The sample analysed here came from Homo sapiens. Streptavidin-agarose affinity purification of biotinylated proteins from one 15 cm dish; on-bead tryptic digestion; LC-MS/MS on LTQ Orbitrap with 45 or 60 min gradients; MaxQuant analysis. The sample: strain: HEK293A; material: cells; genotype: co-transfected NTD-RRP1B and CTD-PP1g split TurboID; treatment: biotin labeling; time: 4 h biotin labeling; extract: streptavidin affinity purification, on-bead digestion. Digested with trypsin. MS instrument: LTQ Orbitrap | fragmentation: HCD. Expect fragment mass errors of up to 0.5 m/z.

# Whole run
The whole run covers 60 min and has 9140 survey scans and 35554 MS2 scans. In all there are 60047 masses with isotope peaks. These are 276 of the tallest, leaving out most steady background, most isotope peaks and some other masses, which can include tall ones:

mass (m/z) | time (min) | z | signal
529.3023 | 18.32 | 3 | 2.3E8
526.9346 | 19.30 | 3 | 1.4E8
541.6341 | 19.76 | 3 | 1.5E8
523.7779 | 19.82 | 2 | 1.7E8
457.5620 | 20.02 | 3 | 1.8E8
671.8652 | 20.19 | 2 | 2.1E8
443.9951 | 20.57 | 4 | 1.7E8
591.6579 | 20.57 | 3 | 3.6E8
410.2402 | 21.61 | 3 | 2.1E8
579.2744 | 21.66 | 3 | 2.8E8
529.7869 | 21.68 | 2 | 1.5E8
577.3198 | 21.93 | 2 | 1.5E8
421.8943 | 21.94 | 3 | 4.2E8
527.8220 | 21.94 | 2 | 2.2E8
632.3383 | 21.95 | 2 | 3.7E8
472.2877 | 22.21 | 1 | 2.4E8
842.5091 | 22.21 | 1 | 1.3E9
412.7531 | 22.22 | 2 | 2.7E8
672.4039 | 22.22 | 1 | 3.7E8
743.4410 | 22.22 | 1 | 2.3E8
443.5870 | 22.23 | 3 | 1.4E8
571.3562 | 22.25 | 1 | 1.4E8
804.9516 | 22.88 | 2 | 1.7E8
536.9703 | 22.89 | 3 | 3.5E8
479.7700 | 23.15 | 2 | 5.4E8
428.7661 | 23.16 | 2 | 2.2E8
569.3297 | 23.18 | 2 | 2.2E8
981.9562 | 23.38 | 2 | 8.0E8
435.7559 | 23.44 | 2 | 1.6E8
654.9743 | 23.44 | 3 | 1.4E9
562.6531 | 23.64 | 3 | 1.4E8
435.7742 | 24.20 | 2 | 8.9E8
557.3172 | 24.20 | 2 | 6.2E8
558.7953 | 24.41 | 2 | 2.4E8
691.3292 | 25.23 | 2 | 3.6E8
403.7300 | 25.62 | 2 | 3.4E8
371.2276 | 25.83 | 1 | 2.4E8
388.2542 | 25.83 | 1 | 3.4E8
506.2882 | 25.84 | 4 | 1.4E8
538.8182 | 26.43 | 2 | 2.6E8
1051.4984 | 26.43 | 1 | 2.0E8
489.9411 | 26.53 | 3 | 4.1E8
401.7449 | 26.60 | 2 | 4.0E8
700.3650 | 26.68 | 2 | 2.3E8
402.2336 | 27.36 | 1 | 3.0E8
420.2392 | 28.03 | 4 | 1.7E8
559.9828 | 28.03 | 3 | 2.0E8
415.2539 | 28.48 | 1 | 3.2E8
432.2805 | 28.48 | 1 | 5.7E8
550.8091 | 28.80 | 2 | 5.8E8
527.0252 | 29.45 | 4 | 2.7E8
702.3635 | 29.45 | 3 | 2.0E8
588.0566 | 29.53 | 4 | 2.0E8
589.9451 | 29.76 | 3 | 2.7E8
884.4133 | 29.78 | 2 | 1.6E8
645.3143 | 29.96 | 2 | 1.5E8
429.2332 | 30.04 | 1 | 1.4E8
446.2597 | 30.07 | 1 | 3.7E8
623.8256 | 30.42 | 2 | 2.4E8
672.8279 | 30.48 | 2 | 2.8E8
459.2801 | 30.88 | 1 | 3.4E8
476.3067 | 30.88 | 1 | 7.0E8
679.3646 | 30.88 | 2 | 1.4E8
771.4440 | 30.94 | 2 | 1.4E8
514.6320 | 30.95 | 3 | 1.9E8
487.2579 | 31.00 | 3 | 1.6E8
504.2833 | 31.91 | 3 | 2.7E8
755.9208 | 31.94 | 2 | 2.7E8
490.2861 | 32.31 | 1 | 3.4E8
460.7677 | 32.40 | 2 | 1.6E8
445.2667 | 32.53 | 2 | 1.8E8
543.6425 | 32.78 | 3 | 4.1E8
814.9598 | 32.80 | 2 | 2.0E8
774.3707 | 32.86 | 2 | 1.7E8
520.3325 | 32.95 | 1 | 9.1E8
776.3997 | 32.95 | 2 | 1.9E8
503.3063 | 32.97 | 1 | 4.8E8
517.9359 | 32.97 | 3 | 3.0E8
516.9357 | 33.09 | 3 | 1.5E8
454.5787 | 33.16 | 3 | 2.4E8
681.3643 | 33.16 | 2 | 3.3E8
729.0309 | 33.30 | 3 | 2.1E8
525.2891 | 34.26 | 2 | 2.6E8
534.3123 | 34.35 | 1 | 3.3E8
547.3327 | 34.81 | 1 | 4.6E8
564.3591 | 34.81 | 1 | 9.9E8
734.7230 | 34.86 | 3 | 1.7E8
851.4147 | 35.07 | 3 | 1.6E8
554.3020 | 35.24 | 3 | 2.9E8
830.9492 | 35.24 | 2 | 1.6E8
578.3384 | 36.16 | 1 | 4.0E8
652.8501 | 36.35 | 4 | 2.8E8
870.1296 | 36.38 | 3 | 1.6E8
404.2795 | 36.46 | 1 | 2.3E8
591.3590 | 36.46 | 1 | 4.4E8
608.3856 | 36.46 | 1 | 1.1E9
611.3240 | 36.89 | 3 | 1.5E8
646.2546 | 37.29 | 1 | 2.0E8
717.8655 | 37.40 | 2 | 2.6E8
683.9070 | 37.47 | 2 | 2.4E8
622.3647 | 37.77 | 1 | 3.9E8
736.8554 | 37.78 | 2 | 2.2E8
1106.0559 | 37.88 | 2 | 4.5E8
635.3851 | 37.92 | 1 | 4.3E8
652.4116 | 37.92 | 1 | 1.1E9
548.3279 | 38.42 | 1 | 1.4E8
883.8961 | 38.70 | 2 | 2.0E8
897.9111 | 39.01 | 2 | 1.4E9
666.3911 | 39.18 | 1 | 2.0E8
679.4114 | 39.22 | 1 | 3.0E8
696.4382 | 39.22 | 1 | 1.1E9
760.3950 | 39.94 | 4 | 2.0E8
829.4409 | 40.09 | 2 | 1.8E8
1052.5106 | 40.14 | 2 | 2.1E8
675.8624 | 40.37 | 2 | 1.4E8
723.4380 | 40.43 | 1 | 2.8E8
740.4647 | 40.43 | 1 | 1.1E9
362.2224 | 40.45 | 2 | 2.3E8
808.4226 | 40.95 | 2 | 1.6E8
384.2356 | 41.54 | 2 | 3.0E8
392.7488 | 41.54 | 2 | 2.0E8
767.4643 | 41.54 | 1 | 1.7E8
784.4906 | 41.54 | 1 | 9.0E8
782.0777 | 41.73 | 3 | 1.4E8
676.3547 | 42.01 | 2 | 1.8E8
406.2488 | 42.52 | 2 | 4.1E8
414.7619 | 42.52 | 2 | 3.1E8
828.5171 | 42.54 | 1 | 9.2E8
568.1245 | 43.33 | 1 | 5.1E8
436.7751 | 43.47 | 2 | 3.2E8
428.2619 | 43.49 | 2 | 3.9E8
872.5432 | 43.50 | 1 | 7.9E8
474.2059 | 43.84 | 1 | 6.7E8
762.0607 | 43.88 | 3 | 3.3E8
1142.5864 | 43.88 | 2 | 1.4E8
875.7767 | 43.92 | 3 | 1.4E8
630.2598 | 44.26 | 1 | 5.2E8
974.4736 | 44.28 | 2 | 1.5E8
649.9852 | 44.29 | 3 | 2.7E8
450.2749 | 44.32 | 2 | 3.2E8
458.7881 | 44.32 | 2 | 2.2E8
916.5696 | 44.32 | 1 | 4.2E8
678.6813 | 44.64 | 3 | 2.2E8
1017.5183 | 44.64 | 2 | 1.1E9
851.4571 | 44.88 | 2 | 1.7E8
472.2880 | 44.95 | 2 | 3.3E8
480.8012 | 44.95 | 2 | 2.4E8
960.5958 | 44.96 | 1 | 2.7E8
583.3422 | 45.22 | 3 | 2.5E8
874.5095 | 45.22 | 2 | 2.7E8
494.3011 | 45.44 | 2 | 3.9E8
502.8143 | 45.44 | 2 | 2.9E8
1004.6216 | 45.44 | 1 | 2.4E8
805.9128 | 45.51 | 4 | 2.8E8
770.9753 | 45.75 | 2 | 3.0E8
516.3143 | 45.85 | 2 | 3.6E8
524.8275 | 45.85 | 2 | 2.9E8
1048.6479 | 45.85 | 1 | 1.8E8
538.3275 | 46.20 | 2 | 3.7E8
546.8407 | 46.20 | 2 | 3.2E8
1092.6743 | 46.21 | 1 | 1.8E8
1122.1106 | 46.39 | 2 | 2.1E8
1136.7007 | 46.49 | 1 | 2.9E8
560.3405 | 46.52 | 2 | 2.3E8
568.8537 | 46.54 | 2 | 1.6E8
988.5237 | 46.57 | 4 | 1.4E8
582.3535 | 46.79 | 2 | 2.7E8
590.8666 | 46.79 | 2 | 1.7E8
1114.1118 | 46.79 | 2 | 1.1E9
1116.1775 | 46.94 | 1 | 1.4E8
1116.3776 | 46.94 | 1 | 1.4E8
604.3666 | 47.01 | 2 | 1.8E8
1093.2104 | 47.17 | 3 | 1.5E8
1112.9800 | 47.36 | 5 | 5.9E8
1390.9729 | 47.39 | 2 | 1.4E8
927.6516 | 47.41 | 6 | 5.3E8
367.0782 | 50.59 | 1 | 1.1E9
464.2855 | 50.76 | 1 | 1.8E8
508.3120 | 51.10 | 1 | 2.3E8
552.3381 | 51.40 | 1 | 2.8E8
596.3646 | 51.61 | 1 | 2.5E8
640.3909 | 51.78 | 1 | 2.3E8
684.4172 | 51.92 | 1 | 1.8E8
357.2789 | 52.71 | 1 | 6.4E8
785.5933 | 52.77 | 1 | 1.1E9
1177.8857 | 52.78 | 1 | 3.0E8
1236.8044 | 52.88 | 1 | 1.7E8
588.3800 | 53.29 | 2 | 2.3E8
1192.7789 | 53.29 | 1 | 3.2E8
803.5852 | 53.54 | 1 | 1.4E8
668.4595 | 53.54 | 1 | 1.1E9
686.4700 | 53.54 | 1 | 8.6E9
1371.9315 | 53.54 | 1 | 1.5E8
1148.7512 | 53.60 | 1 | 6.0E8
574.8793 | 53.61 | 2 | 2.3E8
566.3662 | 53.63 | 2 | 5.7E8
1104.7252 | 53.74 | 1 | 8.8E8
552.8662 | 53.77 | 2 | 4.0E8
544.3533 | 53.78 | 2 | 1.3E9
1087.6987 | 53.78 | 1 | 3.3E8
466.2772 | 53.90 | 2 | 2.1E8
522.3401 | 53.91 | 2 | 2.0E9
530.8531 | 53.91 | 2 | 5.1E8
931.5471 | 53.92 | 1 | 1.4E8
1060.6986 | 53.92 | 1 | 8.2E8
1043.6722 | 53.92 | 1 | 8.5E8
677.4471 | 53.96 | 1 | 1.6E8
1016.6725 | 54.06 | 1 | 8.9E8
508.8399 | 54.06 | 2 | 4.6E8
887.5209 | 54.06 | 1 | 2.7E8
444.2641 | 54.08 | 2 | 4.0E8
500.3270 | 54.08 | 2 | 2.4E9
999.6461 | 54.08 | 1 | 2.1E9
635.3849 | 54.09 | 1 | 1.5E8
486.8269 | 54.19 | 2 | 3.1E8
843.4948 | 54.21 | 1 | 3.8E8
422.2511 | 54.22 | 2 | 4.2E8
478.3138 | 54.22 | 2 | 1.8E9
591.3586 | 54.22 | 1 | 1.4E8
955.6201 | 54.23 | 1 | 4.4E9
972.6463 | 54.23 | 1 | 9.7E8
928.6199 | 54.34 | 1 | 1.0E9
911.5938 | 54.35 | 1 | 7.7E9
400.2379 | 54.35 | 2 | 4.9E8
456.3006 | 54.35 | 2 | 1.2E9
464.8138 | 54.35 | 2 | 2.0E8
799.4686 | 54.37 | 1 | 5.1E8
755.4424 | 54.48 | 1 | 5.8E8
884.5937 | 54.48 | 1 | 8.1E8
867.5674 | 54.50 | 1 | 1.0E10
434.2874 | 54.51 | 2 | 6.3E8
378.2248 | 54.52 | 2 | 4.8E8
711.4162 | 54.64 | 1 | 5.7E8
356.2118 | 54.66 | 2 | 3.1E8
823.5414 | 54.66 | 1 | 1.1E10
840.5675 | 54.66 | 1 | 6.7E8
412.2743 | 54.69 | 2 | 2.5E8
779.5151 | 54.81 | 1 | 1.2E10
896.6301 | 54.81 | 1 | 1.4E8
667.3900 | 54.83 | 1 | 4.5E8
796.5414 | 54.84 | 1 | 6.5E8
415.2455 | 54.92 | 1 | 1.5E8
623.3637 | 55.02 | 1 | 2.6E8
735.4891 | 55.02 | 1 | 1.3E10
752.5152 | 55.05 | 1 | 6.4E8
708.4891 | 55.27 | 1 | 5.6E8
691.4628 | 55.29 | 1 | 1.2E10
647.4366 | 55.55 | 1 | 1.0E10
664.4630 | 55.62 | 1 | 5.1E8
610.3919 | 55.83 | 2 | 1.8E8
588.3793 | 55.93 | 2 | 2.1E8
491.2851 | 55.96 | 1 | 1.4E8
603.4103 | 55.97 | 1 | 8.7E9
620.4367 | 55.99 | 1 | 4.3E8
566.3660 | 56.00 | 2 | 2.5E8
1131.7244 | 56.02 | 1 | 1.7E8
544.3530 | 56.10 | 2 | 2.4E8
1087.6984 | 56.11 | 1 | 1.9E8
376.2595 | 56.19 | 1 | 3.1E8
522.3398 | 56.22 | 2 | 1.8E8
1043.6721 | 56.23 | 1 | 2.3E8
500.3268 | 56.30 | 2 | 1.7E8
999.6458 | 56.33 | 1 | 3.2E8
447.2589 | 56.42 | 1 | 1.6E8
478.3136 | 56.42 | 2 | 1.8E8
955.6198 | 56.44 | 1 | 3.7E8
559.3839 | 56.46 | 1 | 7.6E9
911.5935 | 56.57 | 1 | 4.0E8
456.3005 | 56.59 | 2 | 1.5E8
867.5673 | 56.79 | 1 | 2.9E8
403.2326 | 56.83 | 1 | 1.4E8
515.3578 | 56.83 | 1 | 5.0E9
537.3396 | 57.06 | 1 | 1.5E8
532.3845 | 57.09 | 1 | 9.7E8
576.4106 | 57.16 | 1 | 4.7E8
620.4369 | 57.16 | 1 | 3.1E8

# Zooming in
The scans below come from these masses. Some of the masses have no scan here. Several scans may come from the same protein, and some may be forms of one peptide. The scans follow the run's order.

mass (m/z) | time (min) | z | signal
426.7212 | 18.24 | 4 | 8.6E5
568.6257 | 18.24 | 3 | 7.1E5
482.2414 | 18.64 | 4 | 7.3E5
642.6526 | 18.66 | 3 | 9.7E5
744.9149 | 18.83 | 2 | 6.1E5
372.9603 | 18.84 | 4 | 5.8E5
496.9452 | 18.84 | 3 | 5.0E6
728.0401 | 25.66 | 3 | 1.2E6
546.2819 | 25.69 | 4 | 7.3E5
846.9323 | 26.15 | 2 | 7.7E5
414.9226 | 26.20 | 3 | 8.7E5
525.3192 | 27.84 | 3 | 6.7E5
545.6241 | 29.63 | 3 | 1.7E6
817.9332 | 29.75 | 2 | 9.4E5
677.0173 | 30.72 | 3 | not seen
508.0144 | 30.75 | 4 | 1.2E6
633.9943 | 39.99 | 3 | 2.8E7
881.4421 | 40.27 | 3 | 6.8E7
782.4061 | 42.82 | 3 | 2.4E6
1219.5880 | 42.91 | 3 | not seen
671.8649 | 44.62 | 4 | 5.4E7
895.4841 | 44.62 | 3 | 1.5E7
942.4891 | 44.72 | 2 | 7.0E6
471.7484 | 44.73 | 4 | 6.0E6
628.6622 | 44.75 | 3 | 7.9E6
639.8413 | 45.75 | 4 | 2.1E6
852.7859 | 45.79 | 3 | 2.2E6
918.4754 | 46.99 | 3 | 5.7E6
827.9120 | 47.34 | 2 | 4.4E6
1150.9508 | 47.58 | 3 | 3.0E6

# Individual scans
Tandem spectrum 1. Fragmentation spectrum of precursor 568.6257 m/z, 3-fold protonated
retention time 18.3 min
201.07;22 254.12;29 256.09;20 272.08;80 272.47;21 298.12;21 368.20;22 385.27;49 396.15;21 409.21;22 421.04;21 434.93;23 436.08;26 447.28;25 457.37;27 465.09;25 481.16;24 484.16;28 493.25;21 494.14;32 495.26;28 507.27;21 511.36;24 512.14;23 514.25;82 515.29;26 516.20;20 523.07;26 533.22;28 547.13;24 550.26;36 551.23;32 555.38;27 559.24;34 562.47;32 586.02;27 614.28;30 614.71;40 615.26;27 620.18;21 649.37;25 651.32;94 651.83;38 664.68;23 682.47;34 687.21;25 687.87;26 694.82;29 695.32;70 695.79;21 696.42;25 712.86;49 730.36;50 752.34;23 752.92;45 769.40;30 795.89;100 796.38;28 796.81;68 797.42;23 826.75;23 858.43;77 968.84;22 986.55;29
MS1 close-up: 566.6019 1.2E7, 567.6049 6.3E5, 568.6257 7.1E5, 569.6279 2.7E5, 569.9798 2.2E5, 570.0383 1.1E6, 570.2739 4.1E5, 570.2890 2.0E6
Top hit: LSDSPSMKKESELPR, 99%
Source protein: Polymerase delta-interacting protein 3 (POLDIP3, Q9BY77)
Assignments: 272.08 y2; 385.27 y3; 514.25 y4; 730.36 y6; 858.43 y7; 986.55 y8; 494.14 y8(2+); 559.24 y9(2+); 651.32 y11(2+); 695.32 y12(2+); 752.34 y13(2+); 795.89 y14(2+); 201.07 b2; 254.12 y2-H2O; 368.20 y3-NH3; 298.12 b3-H2O; 515.29 y4 13C

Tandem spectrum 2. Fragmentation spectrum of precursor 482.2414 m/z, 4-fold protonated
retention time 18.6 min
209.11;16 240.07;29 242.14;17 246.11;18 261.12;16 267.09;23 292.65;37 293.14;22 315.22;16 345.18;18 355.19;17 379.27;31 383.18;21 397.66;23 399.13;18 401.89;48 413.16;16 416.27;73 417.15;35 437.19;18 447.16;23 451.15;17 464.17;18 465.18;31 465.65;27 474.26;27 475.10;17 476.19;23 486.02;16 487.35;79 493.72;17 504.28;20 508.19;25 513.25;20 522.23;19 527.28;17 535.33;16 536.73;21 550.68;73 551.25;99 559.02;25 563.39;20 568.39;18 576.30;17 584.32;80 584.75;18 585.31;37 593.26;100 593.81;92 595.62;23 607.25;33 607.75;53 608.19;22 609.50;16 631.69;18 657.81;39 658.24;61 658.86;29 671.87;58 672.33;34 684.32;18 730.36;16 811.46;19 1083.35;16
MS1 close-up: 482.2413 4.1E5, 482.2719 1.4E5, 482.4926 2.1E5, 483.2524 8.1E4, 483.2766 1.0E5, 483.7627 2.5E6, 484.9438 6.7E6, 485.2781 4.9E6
Top hit: GARDREEDGGGLEPAAVAR, 99%
Source protein: Ribosomal RNA processing protein 36 homolog (RRP36, Q96EU6)
Assignments: 246.11 y2; 345.18 y3; 416.27 y4; 487.35 y5; 584.32 y6; 292.65 y6(2+); 465.18 b8(2+); 493.72 b9(2+); 522.23 b10(2+); 550.68 b11(2+); 607.75 b12(2+); 671.87 b13(2+); 267.09 b3-H2O; 383.18 b4-NH3; 513.25 b10-H2O(2+)

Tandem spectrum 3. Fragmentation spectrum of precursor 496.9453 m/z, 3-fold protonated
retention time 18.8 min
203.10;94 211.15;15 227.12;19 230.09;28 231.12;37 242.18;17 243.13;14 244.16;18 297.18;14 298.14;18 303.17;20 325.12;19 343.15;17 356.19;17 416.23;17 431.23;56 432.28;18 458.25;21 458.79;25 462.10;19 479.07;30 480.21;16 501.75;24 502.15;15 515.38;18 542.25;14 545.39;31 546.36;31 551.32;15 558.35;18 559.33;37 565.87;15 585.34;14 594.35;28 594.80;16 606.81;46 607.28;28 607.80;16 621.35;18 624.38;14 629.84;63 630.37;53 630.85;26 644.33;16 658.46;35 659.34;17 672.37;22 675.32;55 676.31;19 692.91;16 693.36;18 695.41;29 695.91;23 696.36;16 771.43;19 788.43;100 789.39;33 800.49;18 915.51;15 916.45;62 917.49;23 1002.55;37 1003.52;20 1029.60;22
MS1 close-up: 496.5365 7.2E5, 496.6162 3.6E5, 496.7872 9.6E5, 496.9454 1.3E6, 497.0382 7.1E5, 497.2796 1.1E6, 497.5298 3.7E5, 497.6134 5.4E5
Top hit: VMAGTLKLEDKQR, 99%
Source protein: Pescadillo homolog (PES1, O00541)
Assignments: 303.17 y2; 431.23 y3; 675.32 y5; 788.43 y6; 916.45 y7; 458.79 y7(2+); 1029.60 y8; 515.38 y8(2+); 565.87 y9(2+); 594.80 y10(2+); 629.84 y11(2+); 695.41 y12(2+); 231.12 b2; 771.43 y6-NH3; 203.10 a2; 432.28 y3 13C; 676.31 y5 13C; 789.39 y6 13C; 917.49 y7 13C

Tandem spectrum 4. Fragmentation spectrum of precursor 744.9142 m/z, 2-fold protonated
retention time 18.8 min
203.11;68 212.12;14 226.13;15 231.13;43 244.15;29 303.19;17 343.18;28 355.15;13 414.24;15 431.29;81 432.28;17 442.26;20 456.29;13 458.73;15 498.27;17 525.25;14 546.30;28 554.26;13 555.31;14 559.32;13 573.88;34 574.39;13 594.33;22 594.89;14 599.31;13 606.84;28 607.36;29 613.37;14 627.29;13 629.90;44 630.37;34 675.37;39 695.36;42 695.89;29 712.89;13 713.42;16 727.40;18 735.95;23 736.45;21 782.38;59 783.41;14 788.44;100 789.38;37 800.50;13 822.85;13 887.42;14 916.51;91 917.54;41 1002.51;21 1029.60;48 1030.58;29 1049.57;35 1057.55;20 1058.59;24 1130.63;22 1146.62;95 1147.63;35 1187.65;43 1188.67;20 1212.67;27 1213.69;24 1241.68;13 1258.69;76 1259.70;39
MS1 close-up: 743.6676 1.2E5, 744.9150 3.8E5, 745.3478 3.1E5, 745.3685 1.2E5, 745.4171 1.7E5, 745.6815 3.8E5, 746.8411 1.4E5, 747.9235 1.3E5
The same neutral mass as scan 3, at another charge and at about the same time. Shared peaks include that scan's y3, y5, y6, y7, y7(2+), y8, y11(2+) and y12(2+).
Top hit: VMAGTLKLEDKQR, 99%
Source protein: Pescadillo homolog (PES1, O00541)
Assignments: 303.19 y2; 431.29 y3; 546.30 y4; 675.37 y5; 788.44 y6; 916.51 y7; 458.73 y7(2+); 1029.60 y8; 1130.63 y9; 1187.65 y10; 1258.69 y11; 629.90 y11(2+); 695.36 y12(2+); 231.13 b2; 1058.59 b10; 414.24 y3-NH3; 1241.68 y11-NH3; 442.26 b5-H2O; 555.31 b6-H2O; 203.11 a2; 735.95 precursor-H2O(2+); 432.28 y3 13C; 789.38 y6 13C; 917.54 y7 13C; 1030.58 y8 13C; 1188.67 y10 13C; 1259.70 y11 13C

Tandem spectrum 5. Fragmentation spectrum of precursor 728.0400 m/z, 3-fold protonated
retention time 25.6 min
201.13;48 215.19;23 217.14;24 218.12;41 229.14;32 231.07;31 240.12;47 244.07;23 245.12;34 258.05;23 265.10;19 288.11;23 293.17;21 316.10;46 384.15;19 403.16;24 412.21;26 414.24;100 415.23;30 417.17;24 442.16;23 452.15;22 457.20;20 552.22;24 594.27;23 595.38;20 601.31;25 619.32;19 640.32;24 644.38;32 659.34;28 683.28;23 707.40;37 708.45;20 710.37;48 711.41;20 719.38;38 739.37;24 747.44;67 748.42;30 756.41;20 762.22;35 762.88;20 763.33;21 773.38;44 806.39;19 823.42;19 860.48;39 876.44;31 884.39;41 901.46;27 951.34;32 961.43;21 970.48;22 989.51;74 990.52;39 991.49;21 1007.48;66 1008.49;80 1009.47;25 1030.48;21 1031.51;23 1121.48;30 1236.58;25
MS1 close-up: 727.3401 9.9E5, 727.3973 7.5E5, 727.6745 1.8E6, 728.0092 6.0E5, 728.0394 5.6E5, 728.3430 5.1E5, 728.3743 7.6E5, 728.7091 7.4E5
Top hit: KRAYVEIEYEQETEPVAK, 99%
Source protein: Protein MAK16 homolog (MAK16, Q9BXY0)
Assignments: 218.12 y2; 414.24 y4; 644.38 y6; 773.38 y7; 901.46 y8; 1030.48 y9; 747.44 b6; 860.48 b7; 989.51 b8; 201.13 y2-NH3; 756.41 y7-NH3; 823.42 y14-H2O(2+); 601.31 b5-NH3; 415.23 y4 13C; 748.42 b6 13C; 990.52 b8 13C

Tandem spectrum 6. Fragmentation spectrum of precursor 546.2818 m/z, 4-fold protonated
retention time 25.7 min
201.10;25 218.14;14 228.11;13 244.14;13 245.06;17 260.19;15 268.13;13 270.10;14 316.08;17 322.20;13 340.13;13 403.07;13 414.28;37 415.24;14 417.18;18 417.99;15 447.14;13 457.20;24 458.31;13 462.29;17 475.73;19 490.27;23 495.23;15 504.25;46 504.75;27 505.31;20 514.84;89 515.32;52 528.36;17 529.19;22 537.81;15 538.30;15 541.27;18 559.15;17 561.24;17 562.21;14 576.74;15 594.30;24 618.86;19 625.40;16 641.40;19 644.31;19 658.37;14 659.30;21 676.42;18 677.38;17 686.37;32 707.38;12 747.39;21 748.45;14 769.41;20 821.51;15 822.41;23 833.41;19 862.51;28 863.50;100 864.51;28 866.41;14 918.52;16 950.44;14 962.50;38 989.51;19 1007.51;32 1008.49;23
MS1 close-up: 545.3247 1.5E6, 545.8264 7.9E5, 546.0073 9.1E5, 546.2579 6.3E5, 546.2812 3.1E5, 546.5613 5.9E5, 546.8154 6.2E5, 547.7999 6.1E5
The same neutral mass as scan 5, in a different charge state and at about the same time. Recurring here: scan 5's b6, b8, y2, y4 and y6.
Top hit: KRAYVEIEYEQETEPVAK, 99%
Source protein: Protein MAK16 homolog (MAK16, Q9BXY0)
Assignments: 218.14 y2; 414.28 y4; 644.31 y6; 260.19 b4(2+); 747.39 b6; 989.51 b8; 495.23 b8(2+); 576.74 b9(2+); 641.40 b10(2+); 201.10 y2-NH3; 268.13 b2-NH3; 415.24 y4 13C

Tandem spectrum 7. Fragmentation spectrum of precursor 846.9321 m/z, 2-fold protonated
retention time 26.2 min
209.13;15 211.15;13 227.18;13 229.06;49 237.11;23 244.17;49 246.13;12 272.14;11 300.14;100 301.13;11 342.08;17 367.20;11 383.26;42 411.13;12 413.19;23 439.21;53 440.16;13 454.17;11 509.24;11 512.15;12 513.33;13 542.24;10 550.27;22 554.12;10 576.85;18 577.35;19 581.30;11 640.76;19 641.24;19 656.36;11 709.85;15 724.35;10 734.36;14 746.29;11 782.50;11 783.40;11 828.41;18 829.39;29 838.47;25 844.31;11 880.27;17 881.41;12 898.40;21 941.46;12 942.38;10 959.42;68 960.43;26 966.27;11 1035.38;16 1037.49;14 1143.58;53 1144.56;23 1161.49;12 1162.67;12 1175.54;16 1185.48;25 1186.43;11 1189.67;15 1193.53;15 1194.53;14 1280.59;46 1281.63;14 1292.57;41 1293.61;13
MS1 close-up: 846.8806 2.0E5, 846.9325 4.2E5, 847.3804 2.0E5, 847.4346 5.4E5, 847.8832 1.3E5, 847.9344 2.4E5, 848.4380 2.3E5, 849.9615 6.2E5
Top hit: (fo)-TVAIHSDVDASSVHVK, 60% / T(fo)VAIHSDVDASSVHVK, 30%
Positional isomers that this scan does not fully resolve.
Source protein: Propionyl-CoA carboxylase alpha chain, mitochondrial (PCCA, P05165)
Assignments for the first candidate: 246.13 y2; 383.26 y3; 656.36 y6; 941.46 y9; 1143.58 y11; 1280.59 y12; 640.76 y12(2+); 782.50 y15(2+); 229.06 b2; 300.14 b3; 413.19 b4; 550.27 b5; 1037.49 b10; 211.15 b2-H2O; 734.36 b7-H2O; 1193.53 b12-H2O; 1292.57 b13-H2O; 272.14 a3; 1144.56 y11 13C; 1194.53 b12-H2O 13C; 1281.63 y12 13C; 1293.61 b13-H2O 13C

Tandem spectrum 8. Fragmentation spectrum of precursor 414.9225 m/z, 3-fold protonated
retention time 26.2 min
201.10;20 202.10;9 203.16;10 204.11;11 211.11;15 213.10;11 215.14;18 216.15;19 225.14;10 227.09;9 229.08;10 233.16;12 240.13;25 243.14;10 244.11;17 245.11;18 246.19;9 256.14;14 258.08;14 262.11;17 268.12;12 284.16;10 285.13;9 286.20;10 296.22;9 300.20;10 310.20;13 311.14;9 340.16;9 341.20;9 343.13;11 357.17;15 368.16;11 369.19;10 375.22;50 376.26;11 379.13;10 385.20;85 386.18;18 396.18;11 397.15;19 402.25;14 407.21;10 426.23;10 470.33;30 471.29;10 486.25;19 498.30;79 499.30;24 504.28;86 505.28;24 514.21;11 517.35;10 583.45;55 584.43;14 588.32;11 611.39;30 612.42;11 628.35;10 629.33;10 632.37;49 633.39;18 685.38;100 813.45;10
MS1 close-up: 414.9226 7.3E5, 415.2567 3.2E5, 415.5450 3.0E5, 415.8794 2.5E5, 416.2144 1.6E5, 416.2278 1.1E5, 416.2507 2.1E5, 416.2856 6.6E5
Top hit: RVELLKELSR, 99%
Source protein: DNA replication licensing factor MCM4 (MCM4, P33991)
Assignments: 262.11 y2; 375.22 y3; 504.28 y4; 632.37 y5; 256.14 b2; 385.20 b3; 498.30 b4; 611.39 b5; 244.11 y2-H2O; 245.11 y2-NH3; 486.25 y4-H2O; 368.16 b3-NH3; 470.33 a4; 376.26 y3 13C; 386.18 b3 13C; 499.30 b4 13C; 505.28 y4 13C; 612.42 b5 13C; 633.39 y5 13C

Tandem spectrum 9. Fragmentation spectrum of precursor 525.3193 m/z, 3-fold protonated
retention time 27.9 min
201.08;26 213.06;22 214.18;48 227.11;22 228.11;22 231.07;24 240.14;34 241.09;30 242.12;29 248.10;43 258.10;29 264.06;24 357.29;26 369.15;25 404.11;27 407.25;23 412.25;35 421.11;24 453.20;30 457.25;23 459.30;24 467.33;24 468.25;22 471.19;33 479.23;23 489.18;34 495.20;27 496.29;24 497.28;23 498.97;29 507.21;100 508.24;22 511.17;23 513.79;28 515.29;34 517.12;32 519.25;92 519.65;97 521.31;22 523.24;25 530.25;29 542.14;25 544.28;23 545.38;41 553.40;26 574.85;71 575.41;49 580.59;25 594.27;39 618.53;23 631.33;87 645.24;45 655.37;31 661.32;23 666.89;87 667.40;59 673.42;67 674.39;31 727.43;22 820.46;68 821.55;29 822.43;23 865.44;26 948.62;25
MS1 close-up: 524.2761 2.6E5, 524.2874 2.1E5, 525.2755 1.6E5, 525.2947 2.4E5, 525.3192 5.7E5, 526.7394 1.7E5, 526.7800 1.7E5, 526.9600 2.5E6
Top hit: QLALAEKFKELKR, 98%
Source protein: Ribosomal RNA processing protein 36 homolog (RRP36, Q96EU6)
Assignments: 545.38 y4; 673.42 y5; 820.46 y6; 948.62 y7; 574.85 y9(2+); 631.33 y10(2+); 666.89 y11(2+); 515.29 b9(2+); 479.23 b5-H2O; 214.18 a2; 519.65 precursor-H2O(3+); 674.39 y5 13C; 821.55 y6 13C

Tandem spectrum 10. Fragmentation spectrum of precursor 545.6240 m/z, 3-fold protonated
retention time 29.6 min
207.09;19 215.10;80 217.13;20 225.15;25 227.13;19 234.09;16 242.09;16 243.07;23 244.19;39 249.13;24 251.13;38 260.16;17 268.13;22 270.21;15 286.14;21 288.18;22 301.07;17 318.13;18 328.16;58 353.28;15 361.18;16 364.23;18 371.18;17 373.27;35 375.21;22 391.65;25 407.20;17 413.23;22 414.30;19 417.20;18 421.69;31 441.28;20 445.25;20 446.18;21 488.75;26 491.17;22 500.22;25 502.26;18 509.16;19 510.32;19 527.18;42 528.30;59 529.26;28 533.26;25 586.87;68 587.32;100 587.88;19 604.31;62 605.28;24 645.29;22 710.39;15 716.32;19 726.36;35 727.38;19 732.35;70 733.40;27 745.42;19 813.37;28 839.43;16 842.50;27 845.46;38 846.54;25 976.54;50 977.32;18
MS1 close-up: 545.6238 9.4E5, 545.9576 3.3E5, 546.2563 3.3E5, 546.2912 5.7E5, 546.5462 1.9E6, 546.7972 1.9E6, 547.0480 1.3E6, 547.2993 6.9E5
Top hit: EIGYPVMIKASAGGGGK, 99%
Source protein: Propionyl-CoA carboxylase alpha chain, mitochondrial (PCCA, P05165)
Assignments: 318.13 y4; 375.21 y5; 533.26 y7; 604.31 y8; 732.35 y9; 845.46 y10; 976.54 y11; 488.75 y11(2+); 587.32 y13(2+); 716.32 b15(2+); 225.15 b2-H2O; 445.25 b4-H2O; 215.10 a2; 243.07 b2 or y3-H2O; 605.28 y8 13C; 733.40 y9 13C; 846.54 y10 13C

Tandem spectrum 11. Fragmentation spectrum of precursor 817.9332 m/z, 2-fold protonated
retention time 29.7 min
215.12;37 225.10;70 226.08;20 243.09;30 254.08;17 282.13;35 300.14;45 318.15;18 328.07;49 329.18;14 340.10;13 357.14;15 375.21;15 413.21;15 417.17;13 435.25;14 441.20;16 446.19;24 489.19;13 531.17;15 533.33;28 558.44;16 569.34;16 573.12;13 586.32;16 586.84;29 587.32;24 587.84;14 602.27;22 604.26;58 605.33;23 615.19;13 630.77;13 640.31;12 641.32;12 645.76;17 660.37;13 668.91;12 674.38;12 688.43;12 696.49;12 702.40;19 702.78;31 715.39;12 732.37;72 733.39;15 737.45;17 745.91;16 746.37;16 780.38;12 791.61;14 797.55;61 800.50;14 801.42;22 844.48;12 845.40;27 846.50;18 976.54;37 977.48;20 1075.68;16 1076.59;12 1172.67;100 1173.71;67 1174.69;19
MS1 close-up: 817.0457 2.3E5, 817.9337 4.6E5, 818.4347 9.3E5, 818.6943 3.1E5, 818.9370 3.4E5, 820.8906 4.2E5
The same neutral mass as scan 10, in a different charge state and at about the same time. Recurring here: scan 10's y4, y5, y7, y8, y9, y10 and y11.
Top hit: EIGYPVMIKASAGGGGK, 99%
Source protein: Propionyl-CoA carboxylase alpha chain, mitochondrial (PCCA, P05165)
Assignments: 318.15 y4; 375.21 y5; 446.19 y6; 533.33 y7; 604.26 y8; 732.37 y9; 845.40 y10; 976.54 y11; 1075.68 y12; 1172.67 y13; 243.09 b2; 300.14 b3; 357.14 y5-H2O; 715.39 y9-NH3; 225.10 b2-H2O; 282.13 b3-H2O; 215.12 a2; 435.25 a4; 605.33 y8 13C; 733.39 y9 13C; 846.50 y10 13C; 977.48 y11 13C; 1076.59 y12 13C; 1173.71 y13 13C

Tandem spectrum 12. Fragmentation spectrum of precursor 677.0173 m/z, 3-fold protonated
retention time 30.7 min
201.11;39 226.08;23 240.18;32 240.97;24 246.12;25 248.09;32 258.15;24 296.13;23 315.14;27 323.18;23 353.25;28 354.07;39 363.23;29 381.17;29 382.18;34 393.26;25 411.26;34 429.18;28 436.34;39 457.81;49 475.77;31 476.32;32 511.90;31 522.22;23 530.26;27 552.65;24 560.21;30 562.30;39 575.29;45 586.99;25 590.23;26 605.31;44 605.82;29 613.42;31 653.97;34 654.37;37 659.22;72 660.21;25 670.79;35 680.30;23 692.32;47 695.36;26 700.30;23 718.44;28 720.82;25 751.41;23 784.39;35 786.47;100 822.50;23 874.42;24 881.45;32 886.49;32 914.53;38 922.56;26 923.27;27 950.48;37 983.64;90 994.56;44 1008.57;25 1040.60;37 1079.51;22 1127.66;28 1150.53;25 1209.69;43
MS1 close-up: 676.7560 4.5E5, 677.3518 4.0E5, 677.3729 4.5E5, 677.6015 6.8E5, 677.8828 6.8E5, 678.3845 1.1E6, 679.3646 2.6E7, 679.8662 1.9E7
Top hit: RLHGLDEEAEQKLFSEK, 90%
Source protein: DNA replication licensing factor MCM4 (MCM4, P33991)
Assignments: 363.23 y3; 751.41 y6; 1008.57 y8; 1079.51 y9; 605.31 y10(2+); 692.32 b6; 411.26 b7(2+); 950.48 b8; 475.77 b8(2+); 1150.53 b10; 258.15 y2-H2O

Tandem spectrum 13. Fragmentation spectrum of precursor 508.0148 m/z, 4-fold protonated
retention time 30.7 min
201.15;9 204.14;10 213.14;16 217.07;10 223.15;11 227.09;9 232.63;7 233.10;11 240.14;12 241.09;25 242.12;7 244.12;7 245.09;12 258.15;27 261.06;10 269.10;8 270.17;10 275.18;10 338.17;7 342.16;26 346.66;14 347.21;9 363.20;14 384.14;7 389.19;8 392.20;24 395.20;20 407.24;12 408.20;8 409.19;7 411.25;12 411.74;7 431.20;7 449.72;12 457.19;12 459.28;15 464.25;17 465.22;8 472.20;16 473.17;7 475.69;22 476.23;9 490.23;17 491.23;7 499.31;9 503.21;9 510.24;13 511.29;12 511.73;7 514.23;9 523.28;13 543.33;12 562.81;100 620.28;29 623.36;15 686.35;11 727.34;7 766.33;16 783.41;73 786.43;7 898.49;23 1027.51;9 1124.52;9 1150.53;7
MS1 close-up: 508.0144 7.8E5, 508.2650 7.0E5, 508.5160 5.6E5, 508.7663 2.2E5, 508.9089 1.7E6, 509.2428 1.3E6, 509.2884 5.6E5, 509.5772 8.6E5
Same neutral mass as scan 12, at another charge and at about the same time. Recurring here: that scan's b7(2+), b8(2+), b10 and y3.
Top hit: RLHGLDEEAEQKLFSEK, 99%
Source protein: DNA replication licensing factor MCM4 (MCM4, P33991)
Assignments: 363.20 y3; 510.24 y4; 623.36 y5; 727.34 y12(2+); 783.41 y13(2+); 270.17 b2; 407.24 b3; 204.14 b3(2+); 464.25 b4; 232.63 b4(2+); 346.66 b6(2+); 411.25 b7(2+); 475.69 b8(2+); 511.73 b9(2+); 1150.53 b10; 258.15 y2-H2O; 389.19 b3-H2O

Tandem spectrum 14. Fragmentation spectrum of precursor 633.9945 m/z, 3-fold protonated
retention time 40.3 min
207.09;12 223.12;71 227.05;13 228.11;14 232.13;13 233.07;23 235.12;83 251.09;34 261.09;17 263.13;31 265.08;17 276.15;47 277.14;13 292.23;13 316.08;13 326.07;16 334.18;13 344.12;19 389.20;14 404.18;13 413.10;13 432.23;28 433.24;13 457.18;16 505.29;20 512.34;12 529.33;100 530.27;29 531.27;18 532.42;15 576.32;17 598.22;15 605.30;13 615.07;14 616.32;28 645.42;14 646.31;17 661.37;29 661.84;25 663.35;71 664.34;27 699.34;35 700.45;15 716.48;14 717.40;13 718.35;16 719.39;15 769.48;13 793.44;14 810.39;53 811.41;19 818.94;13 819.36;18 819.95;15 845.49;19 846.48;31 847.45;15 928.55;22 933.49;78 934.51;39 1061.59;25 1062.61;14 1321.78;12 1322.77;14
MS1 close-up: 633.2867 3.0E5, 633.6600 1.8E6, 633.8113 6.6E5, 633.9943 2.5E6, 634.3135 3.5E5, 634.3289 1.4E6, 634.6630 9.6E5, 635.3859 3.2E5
Top hit: SYLNM(ox)DAIMEAIKKTR, 50% / SYLNMDAIM(ox)EAIKKTR, 40%
Positional isomers that this scan does not fully resolve.
Source protein: Propionyl-CoA carboxylase alpha chain, mitochondrial (PCCA, P05165)
Assignments for the first candidate: 276.15 y2; 404.18 y3; 645.42 y5; 716.48 y6; 845.49 y7; 605.30 y15(3+); 251.09 b2; 233.07 b2-H2O; 223.12 a2

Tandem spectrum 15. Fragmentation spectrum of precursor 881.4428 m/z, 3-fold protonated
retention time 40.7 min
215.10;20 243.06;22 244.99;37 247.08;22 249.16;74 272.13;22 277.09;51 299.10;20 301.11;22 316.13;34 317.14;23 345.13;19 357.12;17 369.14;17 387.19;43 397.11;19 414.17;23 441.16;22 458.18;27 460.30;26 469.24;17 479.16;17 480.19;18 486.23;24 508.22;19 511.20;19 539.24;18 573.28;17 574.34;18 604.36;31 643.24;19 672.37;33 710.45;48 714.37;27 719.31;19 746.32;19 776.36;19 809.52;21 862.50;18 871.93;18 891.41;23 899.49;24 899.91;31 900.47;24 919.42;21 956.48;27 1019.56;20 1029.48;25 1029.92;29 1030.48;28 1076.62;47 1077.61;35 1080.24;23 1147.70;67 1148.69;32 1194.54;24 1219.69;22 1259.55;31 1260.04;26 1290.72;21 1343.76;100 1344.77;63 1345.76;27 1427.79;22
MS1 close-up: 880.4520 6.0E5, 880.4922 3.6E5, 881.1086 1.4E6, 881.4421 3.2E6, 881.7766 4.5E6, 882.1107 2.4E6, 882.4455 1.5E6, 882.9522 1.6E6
Top hit: AAEDVVFIGPDTHAIQAMGDKIESK, 99%
Source protein: Propionyl-CoA carboxylase alpha chain, mitochondrial (PCCA, P05165)
Assignments: 604.36 y5; 719.31 y6; 776.36 y7; 1219.69 y11; 1290.72 y12; 1427.79 y13; 899.91 y17(2+); 956.48 y18(2+); 1029.92 y19(2+); 272.13 b3; 387.19 b4; 486.23 b5; 345.13 y3-H2O; 369.14 b4-H2O; 458.18 y4-H2O or a5; 714.37 y13(2+) or b7-H2O

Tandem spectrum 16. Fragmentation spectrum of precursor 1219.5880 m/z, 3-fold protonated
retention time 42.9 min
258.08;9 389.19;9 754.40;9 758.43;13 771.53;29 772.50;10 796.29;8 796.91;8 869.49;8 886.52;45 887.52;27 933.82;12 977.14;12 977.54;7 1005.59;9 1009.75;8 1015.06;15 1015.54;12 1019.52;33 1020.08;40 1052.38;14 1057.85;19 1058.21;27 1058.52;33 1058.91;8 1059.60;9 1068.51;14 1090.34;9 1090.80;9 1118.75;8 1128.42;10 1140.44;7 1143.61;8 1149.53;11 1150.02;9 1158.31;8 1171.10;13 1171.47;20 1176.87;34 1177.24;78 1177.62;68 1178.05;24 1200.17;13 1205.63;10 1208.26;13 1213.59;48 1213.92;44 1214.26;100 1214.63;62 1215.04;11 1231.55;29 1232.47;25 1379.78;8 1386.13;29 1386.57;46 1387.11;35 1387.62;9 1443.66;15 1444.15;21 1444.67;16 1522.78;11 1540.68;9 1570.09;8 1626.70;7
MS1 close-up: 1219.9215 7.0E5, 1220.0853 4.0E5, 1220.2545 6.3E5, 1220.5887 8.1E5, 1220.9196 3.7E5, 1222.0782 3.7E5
Top hit: IAWDDEETRDGFRLSSQEAASSFGDDRLLIEK, 90%
Source protein: Propionyl-CoA carboxylase alpha chain, mitochondrial (PCCA, P05165)
Assignments: 389.19 y3; 771.53 y6; 886.52 y7; 1058.52 y9; 1205.63 y10; 1379.78 y12; 977.14 y18(2+); 1019.52 y27(3+); 1058.21 y28(3+); 1158.31 y30(3+); 1231.55 b10; 796.29 b13(2+); 1068.51 b18(2+); 1386.57 b25(2+); 1443.66 b26(2+); 1015.06 b27(3+); 1171.10 b31(3+); 869.49 y7-NH3; 1626.70 b29-NH3(2+); 933.82 y17(2+) or y25(3+); 1090.34 b29(3+) or y29-H2O(3+); 772.50 y6 13C; 887.52 y7 13C; 1232.47 b10 13C

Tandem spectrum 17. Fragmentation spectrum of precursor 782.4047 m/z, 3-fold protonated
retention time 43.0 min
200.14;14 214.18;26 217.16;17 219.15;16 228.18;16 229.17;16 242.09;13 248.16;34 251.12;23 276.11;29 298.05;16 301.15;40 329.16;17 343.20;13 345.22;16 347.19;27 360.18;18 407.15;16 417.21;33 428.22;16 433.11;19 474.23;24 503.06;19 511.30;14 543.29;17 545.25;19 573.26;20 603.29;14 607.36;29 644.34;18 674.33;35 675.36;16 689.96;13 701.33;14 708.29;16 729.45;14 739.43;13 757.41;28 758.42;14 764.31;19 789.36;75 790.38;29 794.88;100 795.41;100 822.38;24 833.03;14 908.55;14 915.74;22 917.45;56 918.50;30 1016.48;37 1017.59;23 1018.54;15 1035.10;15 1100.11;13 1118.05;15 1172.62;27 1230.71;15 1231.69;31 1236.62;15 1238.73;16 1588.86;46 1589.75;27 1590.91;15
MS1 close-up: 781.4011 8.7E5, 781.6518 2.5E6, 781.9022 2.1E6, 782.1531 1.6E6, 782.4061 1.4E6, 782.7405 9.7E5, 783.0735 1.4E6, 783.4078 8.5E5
Top hit: KAEVN(deam)TIPGFDGVVKDAEEAVR, 98%
Source protein: Propionyl-CoA carboxylase alpha chain, mitochondrial (PCCA, P05165)
Assignments: 345.22 y3; 474.23 y4; 603.29 y5; 674.33 y6; 789.36 y7; 917.45 y8; 1016.48 y9; 1172.62 y11; 1588.86 y15; 794.88 y15(2+); 200.14 b2; 329.16 b3; 428.22 b4; 543.29 b5; 757.41 b7; 1230.71 b12; 1100.11 y21-H2O(2+); 739.43 b7-H2O; 301.15 a3; 729.45 a7; 644.34 b6 or y12(2+); 675.36 y6 13C; 758.42 b7 13C; 790.38 y7 13C; 918.50 y8 13C; 1017.59 y9 13C; 1589.75 y15 13C

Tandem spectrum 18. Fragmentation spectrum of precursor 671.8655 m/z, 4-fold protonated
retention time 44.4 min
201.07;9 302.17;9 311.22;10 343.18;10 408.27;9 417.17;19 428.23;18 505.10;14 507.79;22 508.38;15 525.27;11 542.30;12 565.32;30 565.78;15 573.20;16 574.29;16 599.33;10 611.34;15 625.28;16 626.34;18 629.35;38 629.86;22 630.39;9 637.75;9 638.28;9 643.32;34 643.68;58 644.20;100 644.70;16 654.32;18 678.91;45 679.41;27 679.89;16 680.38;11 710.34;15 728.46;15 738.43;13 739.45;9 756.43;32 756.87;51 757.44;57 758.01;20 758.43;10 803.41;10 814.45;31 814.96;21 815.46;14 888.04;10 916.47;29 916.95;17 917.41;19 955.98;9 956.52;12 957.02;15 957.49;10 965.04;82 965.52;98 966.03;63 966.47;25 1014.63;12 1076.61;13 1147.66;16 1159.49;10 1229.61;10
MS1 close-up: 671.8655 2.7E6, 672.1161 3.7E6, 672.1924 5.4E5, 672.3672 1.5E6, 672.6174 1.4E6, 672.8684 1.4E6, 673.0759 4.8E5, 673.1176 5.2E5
Top hit: KAEVNTIPGFDGVVKDAEEAVRIAR, 99%
Source protein: Propionyl-CoA carboxylase alpha chain, mitochondrial (PCCA, P05165)
Assignments: 343.18 y6(2+); 814.45 y7; 1014.63 y9; 507.79 y9(2+); 565.32 y10(2+); 629.35 y11(2+); 678.91 y12(2+); 756.87 y14(2+); 888.04 y16(2+); 916.47 y17(2+); 965.04 y18(2+); 643.68 y18(3+); 428.23 b4; 542.30 b5; 643.32 b6; 756.43 b7; 1229.61 b12; 311.22 b3-H2O; 525.27 b5-NH3; 625.28 b6-H2O; 626.34 b6-NH3; 738.43 b7-H2O; 1076.61 b21-H2O(2+); 728.46 y13(2+) or a7

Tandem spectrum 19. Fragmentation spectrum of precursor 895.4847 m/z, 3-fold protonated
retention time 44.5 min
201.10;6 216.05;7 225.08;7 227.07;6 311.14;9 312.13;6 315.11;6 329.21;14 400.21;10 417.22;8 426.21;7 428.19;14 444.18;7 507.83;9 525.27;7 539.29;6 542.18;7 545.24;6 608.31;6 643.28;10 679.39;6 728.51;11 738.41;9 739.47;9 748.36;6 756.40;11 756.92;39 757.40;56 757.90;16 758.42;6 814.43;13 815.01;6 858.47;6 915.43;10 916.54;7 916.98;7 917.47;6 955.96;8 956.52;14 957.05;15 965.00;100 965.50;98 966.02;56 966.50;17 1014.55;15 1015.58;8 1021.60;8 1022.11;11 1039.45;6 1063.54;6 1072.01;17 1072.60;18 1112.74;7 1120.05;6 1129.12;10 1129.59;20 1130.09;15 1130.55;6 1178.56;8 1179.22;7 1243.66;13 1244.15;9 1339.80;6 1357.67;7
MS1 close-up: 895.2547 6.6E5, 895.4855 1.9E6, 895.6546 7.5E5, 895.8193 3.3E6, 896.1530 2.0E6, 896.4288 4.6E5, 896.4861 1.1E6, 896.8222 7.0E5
Same neutral mass as scan 18, at another charge and at about the same time. Recurring here: scan 18's b4, b5, b6, b7, y7, y9, y9(2+) and y18(2+).
Top hit: KAEVNTIPGFDGVVKDAEEAVRIAR, 90%
Source protein: Propionyl-CoA carboxylase alpha chain, mitochondrial (PCCA, P05165)
Assignments: 814.43 y7; 1014.55 y9; 507.83 y9(2+); 1129.59 y10; 728.51 y13(2+); 757.40 y14(2+); 916.98 y17(2+); 965.00 y18(2+); 1021.60 y19(2+); 1072.01 y20(2+); 1129.12 y21(2+); 1178.56 y22(2+); 329.21 b3; 428.19 b4; 542.18 b5; 643.28 b6; 756.40 b7; 1339.80 y12-NH3; 955.96 y18-H2O(2+); 1120.05 y21-H2O(2+); 311.14 b3-H2O; 525.27 b5-NH3; 738.41 b7-H2O; 1039.45 b10-H2O; 400.21 a4; 1015.58 y9 13C

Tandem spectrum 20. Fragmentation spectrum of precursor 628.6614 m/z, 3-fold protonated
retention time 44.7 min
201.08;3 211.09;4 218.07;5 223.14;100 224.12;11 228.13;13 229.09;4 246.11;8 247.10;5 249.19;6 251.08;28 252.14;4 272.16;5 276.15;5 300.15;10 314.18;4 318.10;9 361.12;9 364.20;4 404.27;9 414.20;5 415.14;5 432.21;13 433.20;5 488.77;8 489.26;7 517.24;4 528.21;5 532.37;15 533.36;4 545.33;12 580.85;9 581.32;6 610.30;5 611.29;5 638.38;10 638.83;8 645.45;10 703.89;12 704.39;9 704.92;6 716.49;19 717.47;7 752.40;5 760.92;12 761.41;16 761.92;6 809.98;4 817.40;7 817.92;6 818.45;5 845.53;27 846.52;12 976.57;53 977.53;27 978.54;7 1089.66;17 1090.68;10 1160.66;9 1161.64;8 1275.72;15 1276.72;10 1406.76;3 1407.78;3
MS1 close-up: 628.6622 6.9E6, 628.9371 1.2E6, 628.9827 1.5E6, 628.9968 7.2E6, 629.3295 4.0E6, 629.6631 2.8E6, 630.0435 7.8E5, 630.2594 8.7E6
Top hit: SYLNMDAIMEAIKKTR, 99%
Source protein: Propionyl-CoA carboxylase alpha chain, mitochondrial (PCCA, P05165)
Assignments: 276.15 y2; 404.27 y3; 532.37 y4; 645.45 y5; 716.49 y6; 845.53 y7; 976.57 y8; 488.77 y8(2+); 1089.66 y9; 1160.66 y10; 580.85 y10(2+); 1275.72 y11; 638.38 y11(2+); 1406.76 y12; 703.89 y12(2+); 760.92 y13(2+); 817.40 y14(2+); 251.08 b2; 364.20 b3; 611.29 b11-H2O(2+); 223.14 a2; 545.33 y9(2+) or y14(3+); 533.36 y4 13C; 717.47 y6 13C; 846.52 y7 13C; 977.53 y8 13C; 1090.68 y9 13C; 1161.64 y10 13C; 1276.72 y11 13C; 1407.78 y12 13C

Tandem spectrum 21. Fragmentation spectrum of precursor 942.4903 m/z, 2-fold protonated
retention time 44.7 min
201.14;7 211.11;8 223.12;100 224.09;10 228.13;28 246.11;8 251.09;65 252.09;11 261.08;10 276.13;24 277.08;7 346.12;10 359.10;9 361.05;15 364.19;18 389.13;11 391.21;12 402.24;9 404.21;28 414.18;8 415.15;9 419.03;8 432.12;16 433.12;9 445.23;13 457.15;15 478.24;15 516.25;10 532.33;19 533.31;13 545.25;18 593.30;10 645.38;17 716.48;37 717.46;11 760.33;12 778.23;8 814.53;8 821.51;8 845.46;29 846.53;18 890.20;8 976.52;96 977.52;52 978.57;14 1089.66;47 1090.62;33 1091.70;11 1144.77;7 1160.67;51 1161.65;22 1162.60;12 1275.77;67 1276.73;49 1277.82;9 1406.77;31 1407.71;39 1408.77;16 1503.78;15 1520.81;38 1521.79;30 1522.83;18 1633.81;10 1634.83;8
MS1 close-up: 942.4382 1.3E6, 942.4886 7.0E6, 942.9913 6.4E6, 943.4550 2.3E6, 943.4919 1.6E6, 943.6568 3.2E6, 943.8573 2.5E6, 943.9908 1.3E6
Same neutral mass as scan 20, at another charge and at about the same time. Shared peaks include that scan's y5, y6, y7, y8, y9, y10, y11 and y12.
Top hit: SYLNMDAIMEAIKKTR, 99%
Source protein: Propionyl-CoA carboxylase alpha chain, mitochondrial (PCCA, P05165)
Assignments: 276.13 y2; 404.21 y3; 532.33 y4; 645.38 y5; 716.48 y6; 845.46 y7; 976.52 y8; 1089.66 y9; 545.25 y9(2+); 1160.67 y10; 1275.77 y11; 1406.77 y12; 1520.81 y13; 1633.81 y14; 251.09 b2; 364.19 b3; 478.24 b4; 1503.78 y13-NH3; 890.20 y15-H2O(2+); 346.12 b3-H2O; 778.23 b7-NH3; 223.12 a2; 717.46 y6 13C; 846.53 y7 13C; 977.52 y8 13C; 1090.62 y9 13C; 1161.65 y10 13C; 1276.73 y11 13C; 1521.79 y13 13C; 1634.83 y14 13C

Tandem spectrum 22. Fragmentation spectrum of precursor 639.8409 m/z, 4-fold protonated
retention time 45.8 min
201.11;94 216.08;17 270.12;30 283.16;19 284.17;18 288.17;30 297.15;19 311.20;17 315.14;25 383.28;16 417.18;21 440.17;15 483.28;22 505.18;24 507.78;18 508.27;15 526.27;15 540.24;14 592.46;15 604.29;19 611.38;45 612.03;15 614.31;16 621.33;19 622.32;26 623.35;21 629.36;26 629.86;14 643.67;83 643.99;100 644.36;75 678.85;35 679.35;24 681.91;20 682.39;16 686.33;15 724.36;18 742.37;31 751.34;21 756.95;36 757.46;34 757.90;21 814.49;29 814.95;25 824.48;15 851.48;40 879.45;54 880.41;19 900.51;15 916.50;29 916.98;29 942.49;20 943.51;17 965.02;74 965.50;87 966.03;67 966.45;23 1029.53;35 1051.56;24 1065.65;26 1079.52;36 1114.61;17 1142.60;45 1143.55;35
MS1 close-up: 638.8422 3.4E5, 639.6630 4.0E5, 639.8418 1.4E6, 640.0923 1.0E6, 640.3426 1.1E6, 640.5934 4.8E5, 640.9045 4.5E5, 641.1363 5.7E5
Relative to scan 19, this peptide measures about 128.10 Da lighter. The peaks in common include scan 19's y9(2+), y14(2+), y17(2+) and y18(2+). Shifted by that mass: that scan's b3 to 201.11 (b2 here).
Top hit: AEVNTIPGFDGVVKDAEEAVRIAR, 90%
Source protein: Propionyl-CoA carboxylase alpha chain, mitochondrial (PCCA, P05165)
Assignments: 614.31 y5; 507.78 y9(2+); 629.36 y11(2+); 678.85 y12(2+); 756.95 y14(2+); 505.18 y14(3+); 916.50 y17(2+); 965.50 y18(2+); 643.99 y18(3+); 201.11 b2; 611.38 y17(3+) or b6-NH3; 814.49 y7 or y15(2+)

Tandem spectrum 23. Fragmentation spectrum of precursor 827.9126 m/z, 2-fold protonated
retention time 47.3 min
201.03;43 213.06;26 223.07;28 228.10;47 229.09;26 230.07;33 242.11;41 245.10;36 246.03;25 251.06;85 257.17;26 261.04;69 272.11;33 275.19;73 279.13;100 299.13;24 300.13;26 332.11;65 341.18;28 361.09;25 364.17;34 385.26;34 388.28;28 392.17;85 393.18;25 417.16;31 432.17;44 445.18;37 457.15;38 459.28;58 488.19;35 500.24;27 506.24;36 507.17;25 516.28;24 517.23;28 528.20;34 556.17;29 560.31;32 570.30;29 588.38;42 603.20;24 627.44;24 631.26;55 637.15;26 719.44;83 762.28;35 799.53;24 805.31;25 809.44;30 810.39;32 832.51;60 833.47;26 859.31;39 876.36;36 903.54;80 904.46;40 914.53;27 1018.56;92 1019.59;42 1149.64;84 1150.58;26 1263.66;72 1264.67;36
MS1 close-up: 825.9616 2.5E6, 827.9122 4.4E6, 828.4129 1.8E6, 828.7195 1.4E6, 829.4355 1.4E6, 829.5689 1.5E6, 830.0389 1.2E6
Top hit: (fo)-SYLNMDAIMEAIKK, 75% / S(fo)YLNMDAIMEAIKK, 15%
Positional isomers that this scan does not fully resolve.
Source protein: Propionyl-CoA carboxylase alpha chain, mitochondrial (PCCA, P05165)
Assignments for the first candidate: 275.19 y2; 388.28 y3; 459.28 y4; 588.38 y5; 719.44 y6; 832.51 y7; 903.54 y8; 1018.56 y9; 1149.64 y10; 1263.66 y11; 279.13 b2; 392.17 b3; 506.24 b4; 637.15 b5; 257.17 y2-H2O; 570.30 y5-H2O; 261.04 b2-H2O; 488.19 b4-H2O; 805.31 b7-H2O; 251.06 a2; 364.17 a3; 393.18 b3 13C; 833.47 y7 13C; 904.46 y8 13C; 1019.59 y9 13C; 1150.58 y10 13C; 1264.67 y11 13C

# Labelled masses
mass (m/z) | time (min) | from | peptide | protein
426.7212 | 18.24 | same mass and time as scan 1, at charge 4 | LSDSPSMKKESELPR | POLDIP3
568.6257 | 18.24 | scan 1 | LSDSPSMKKESELPR | POLDIP3
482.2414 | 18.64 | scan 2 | GARDREEDGGGLEPAAVAR | RRP36
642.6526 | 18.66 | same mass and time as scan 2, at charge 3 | GARDREEDGGGLEPAAVAR | RRP36
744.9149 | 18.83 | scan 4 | VMAGTLKLEDKQR | PES1
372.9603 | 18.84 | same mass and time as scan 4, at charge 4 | VMAGTLKLEDKQR | PES1
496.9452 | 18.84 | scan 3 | VMAGTLKLEDKQR | PES1
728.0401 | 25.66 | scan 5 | KRAYVEIEYEQETEPVAK | MAK16
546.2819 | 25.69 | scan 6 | KRAYVEIEYEQETEPVAK | MAK16
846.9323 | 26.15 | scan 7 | (fo)-TVAIHSDVDASSVHVK (site uncertain) | PCCA
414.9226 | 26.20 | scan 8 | RVELLKELSR | MCM4
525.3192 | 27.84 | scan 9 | QLALAEKFKELKR | RRP36
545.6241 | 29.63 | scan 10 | EIGYPVMIKASAGGGGK | PCCA
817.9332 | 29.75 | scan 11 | EIGYPVMIKASAGGGGK | PCCA
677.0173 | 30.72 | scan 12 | RLHGLDEEAEQKLFSEK | MCM4
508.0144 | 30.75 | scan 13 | RLHGLDEEAEQKLFSEK | MCM4
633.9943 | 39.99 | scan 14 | SYLNM(ox)DAIMEAIKKTR (site uncertain) | PCCA
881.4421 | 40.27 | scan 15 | AAEDVVFIGPDTHAIQAMGDKIESK | PCCA
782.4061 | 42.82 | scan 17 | KAEVN(deam)TIPGFDGVVKDAEEAVR | PCCA
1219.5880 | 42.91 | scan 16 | IAWDDEETRDGFRLSSQEAASSFGDDRLLIEK | PCCA
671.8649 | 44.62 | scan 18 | KAEVNTIPGFDGVVKDAEEAVRIAR | PCCA
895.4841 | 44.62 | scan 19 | KAEVNTIPGFDGVVKDAEEAVRIAR | PCCA
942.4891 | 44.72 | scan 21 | SYLNMDAIMEAIKKTR | PCCA
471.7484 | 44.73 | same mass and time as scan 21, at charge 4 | SYLNMDAIMEAIKKTR | PCCA
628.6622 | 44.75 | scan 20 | SYLNMDAIMEAIKKTR | PCCA
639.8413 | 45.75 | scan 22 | AEVNTIPGFDGVVKDAEEAVRIAR | PCCA
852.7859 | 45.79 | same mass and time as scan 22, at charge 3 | AEVNTIPGFDGVVKDAEEAVRIAR | PCCA
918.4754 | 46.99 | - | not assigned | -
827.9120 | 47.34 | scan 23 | (fo)-SYLNMDAIMEAIKK (site uncertain) | PCCA
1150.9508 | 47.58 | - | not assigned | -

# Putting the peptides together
- Scans 2 and 9: 2 peptides of Ribosomal RNA processing protein 36 homolog (RRP36, Q96EU6). These scans cover residues 21-39 and 219-231 of its 259 residues.
- Scans 7, 10, 11, 14, 15, 16, 17, 18, 19, 20, 21, 22 and 23: 9 peptides of Propionyl-CoA carboxylase alpha chain, mitochondrial (PCCA, P05165). These scans cover residues 89-104, 120-135, 157-181, 186-227 and 231-262 of its 728 residues.
- Scans 8, 12 and 13: 2 peptides of DNA replication licensing factor MCM4 (MCM4, P33991). These scans cover residues 428-454 of its 863 residues.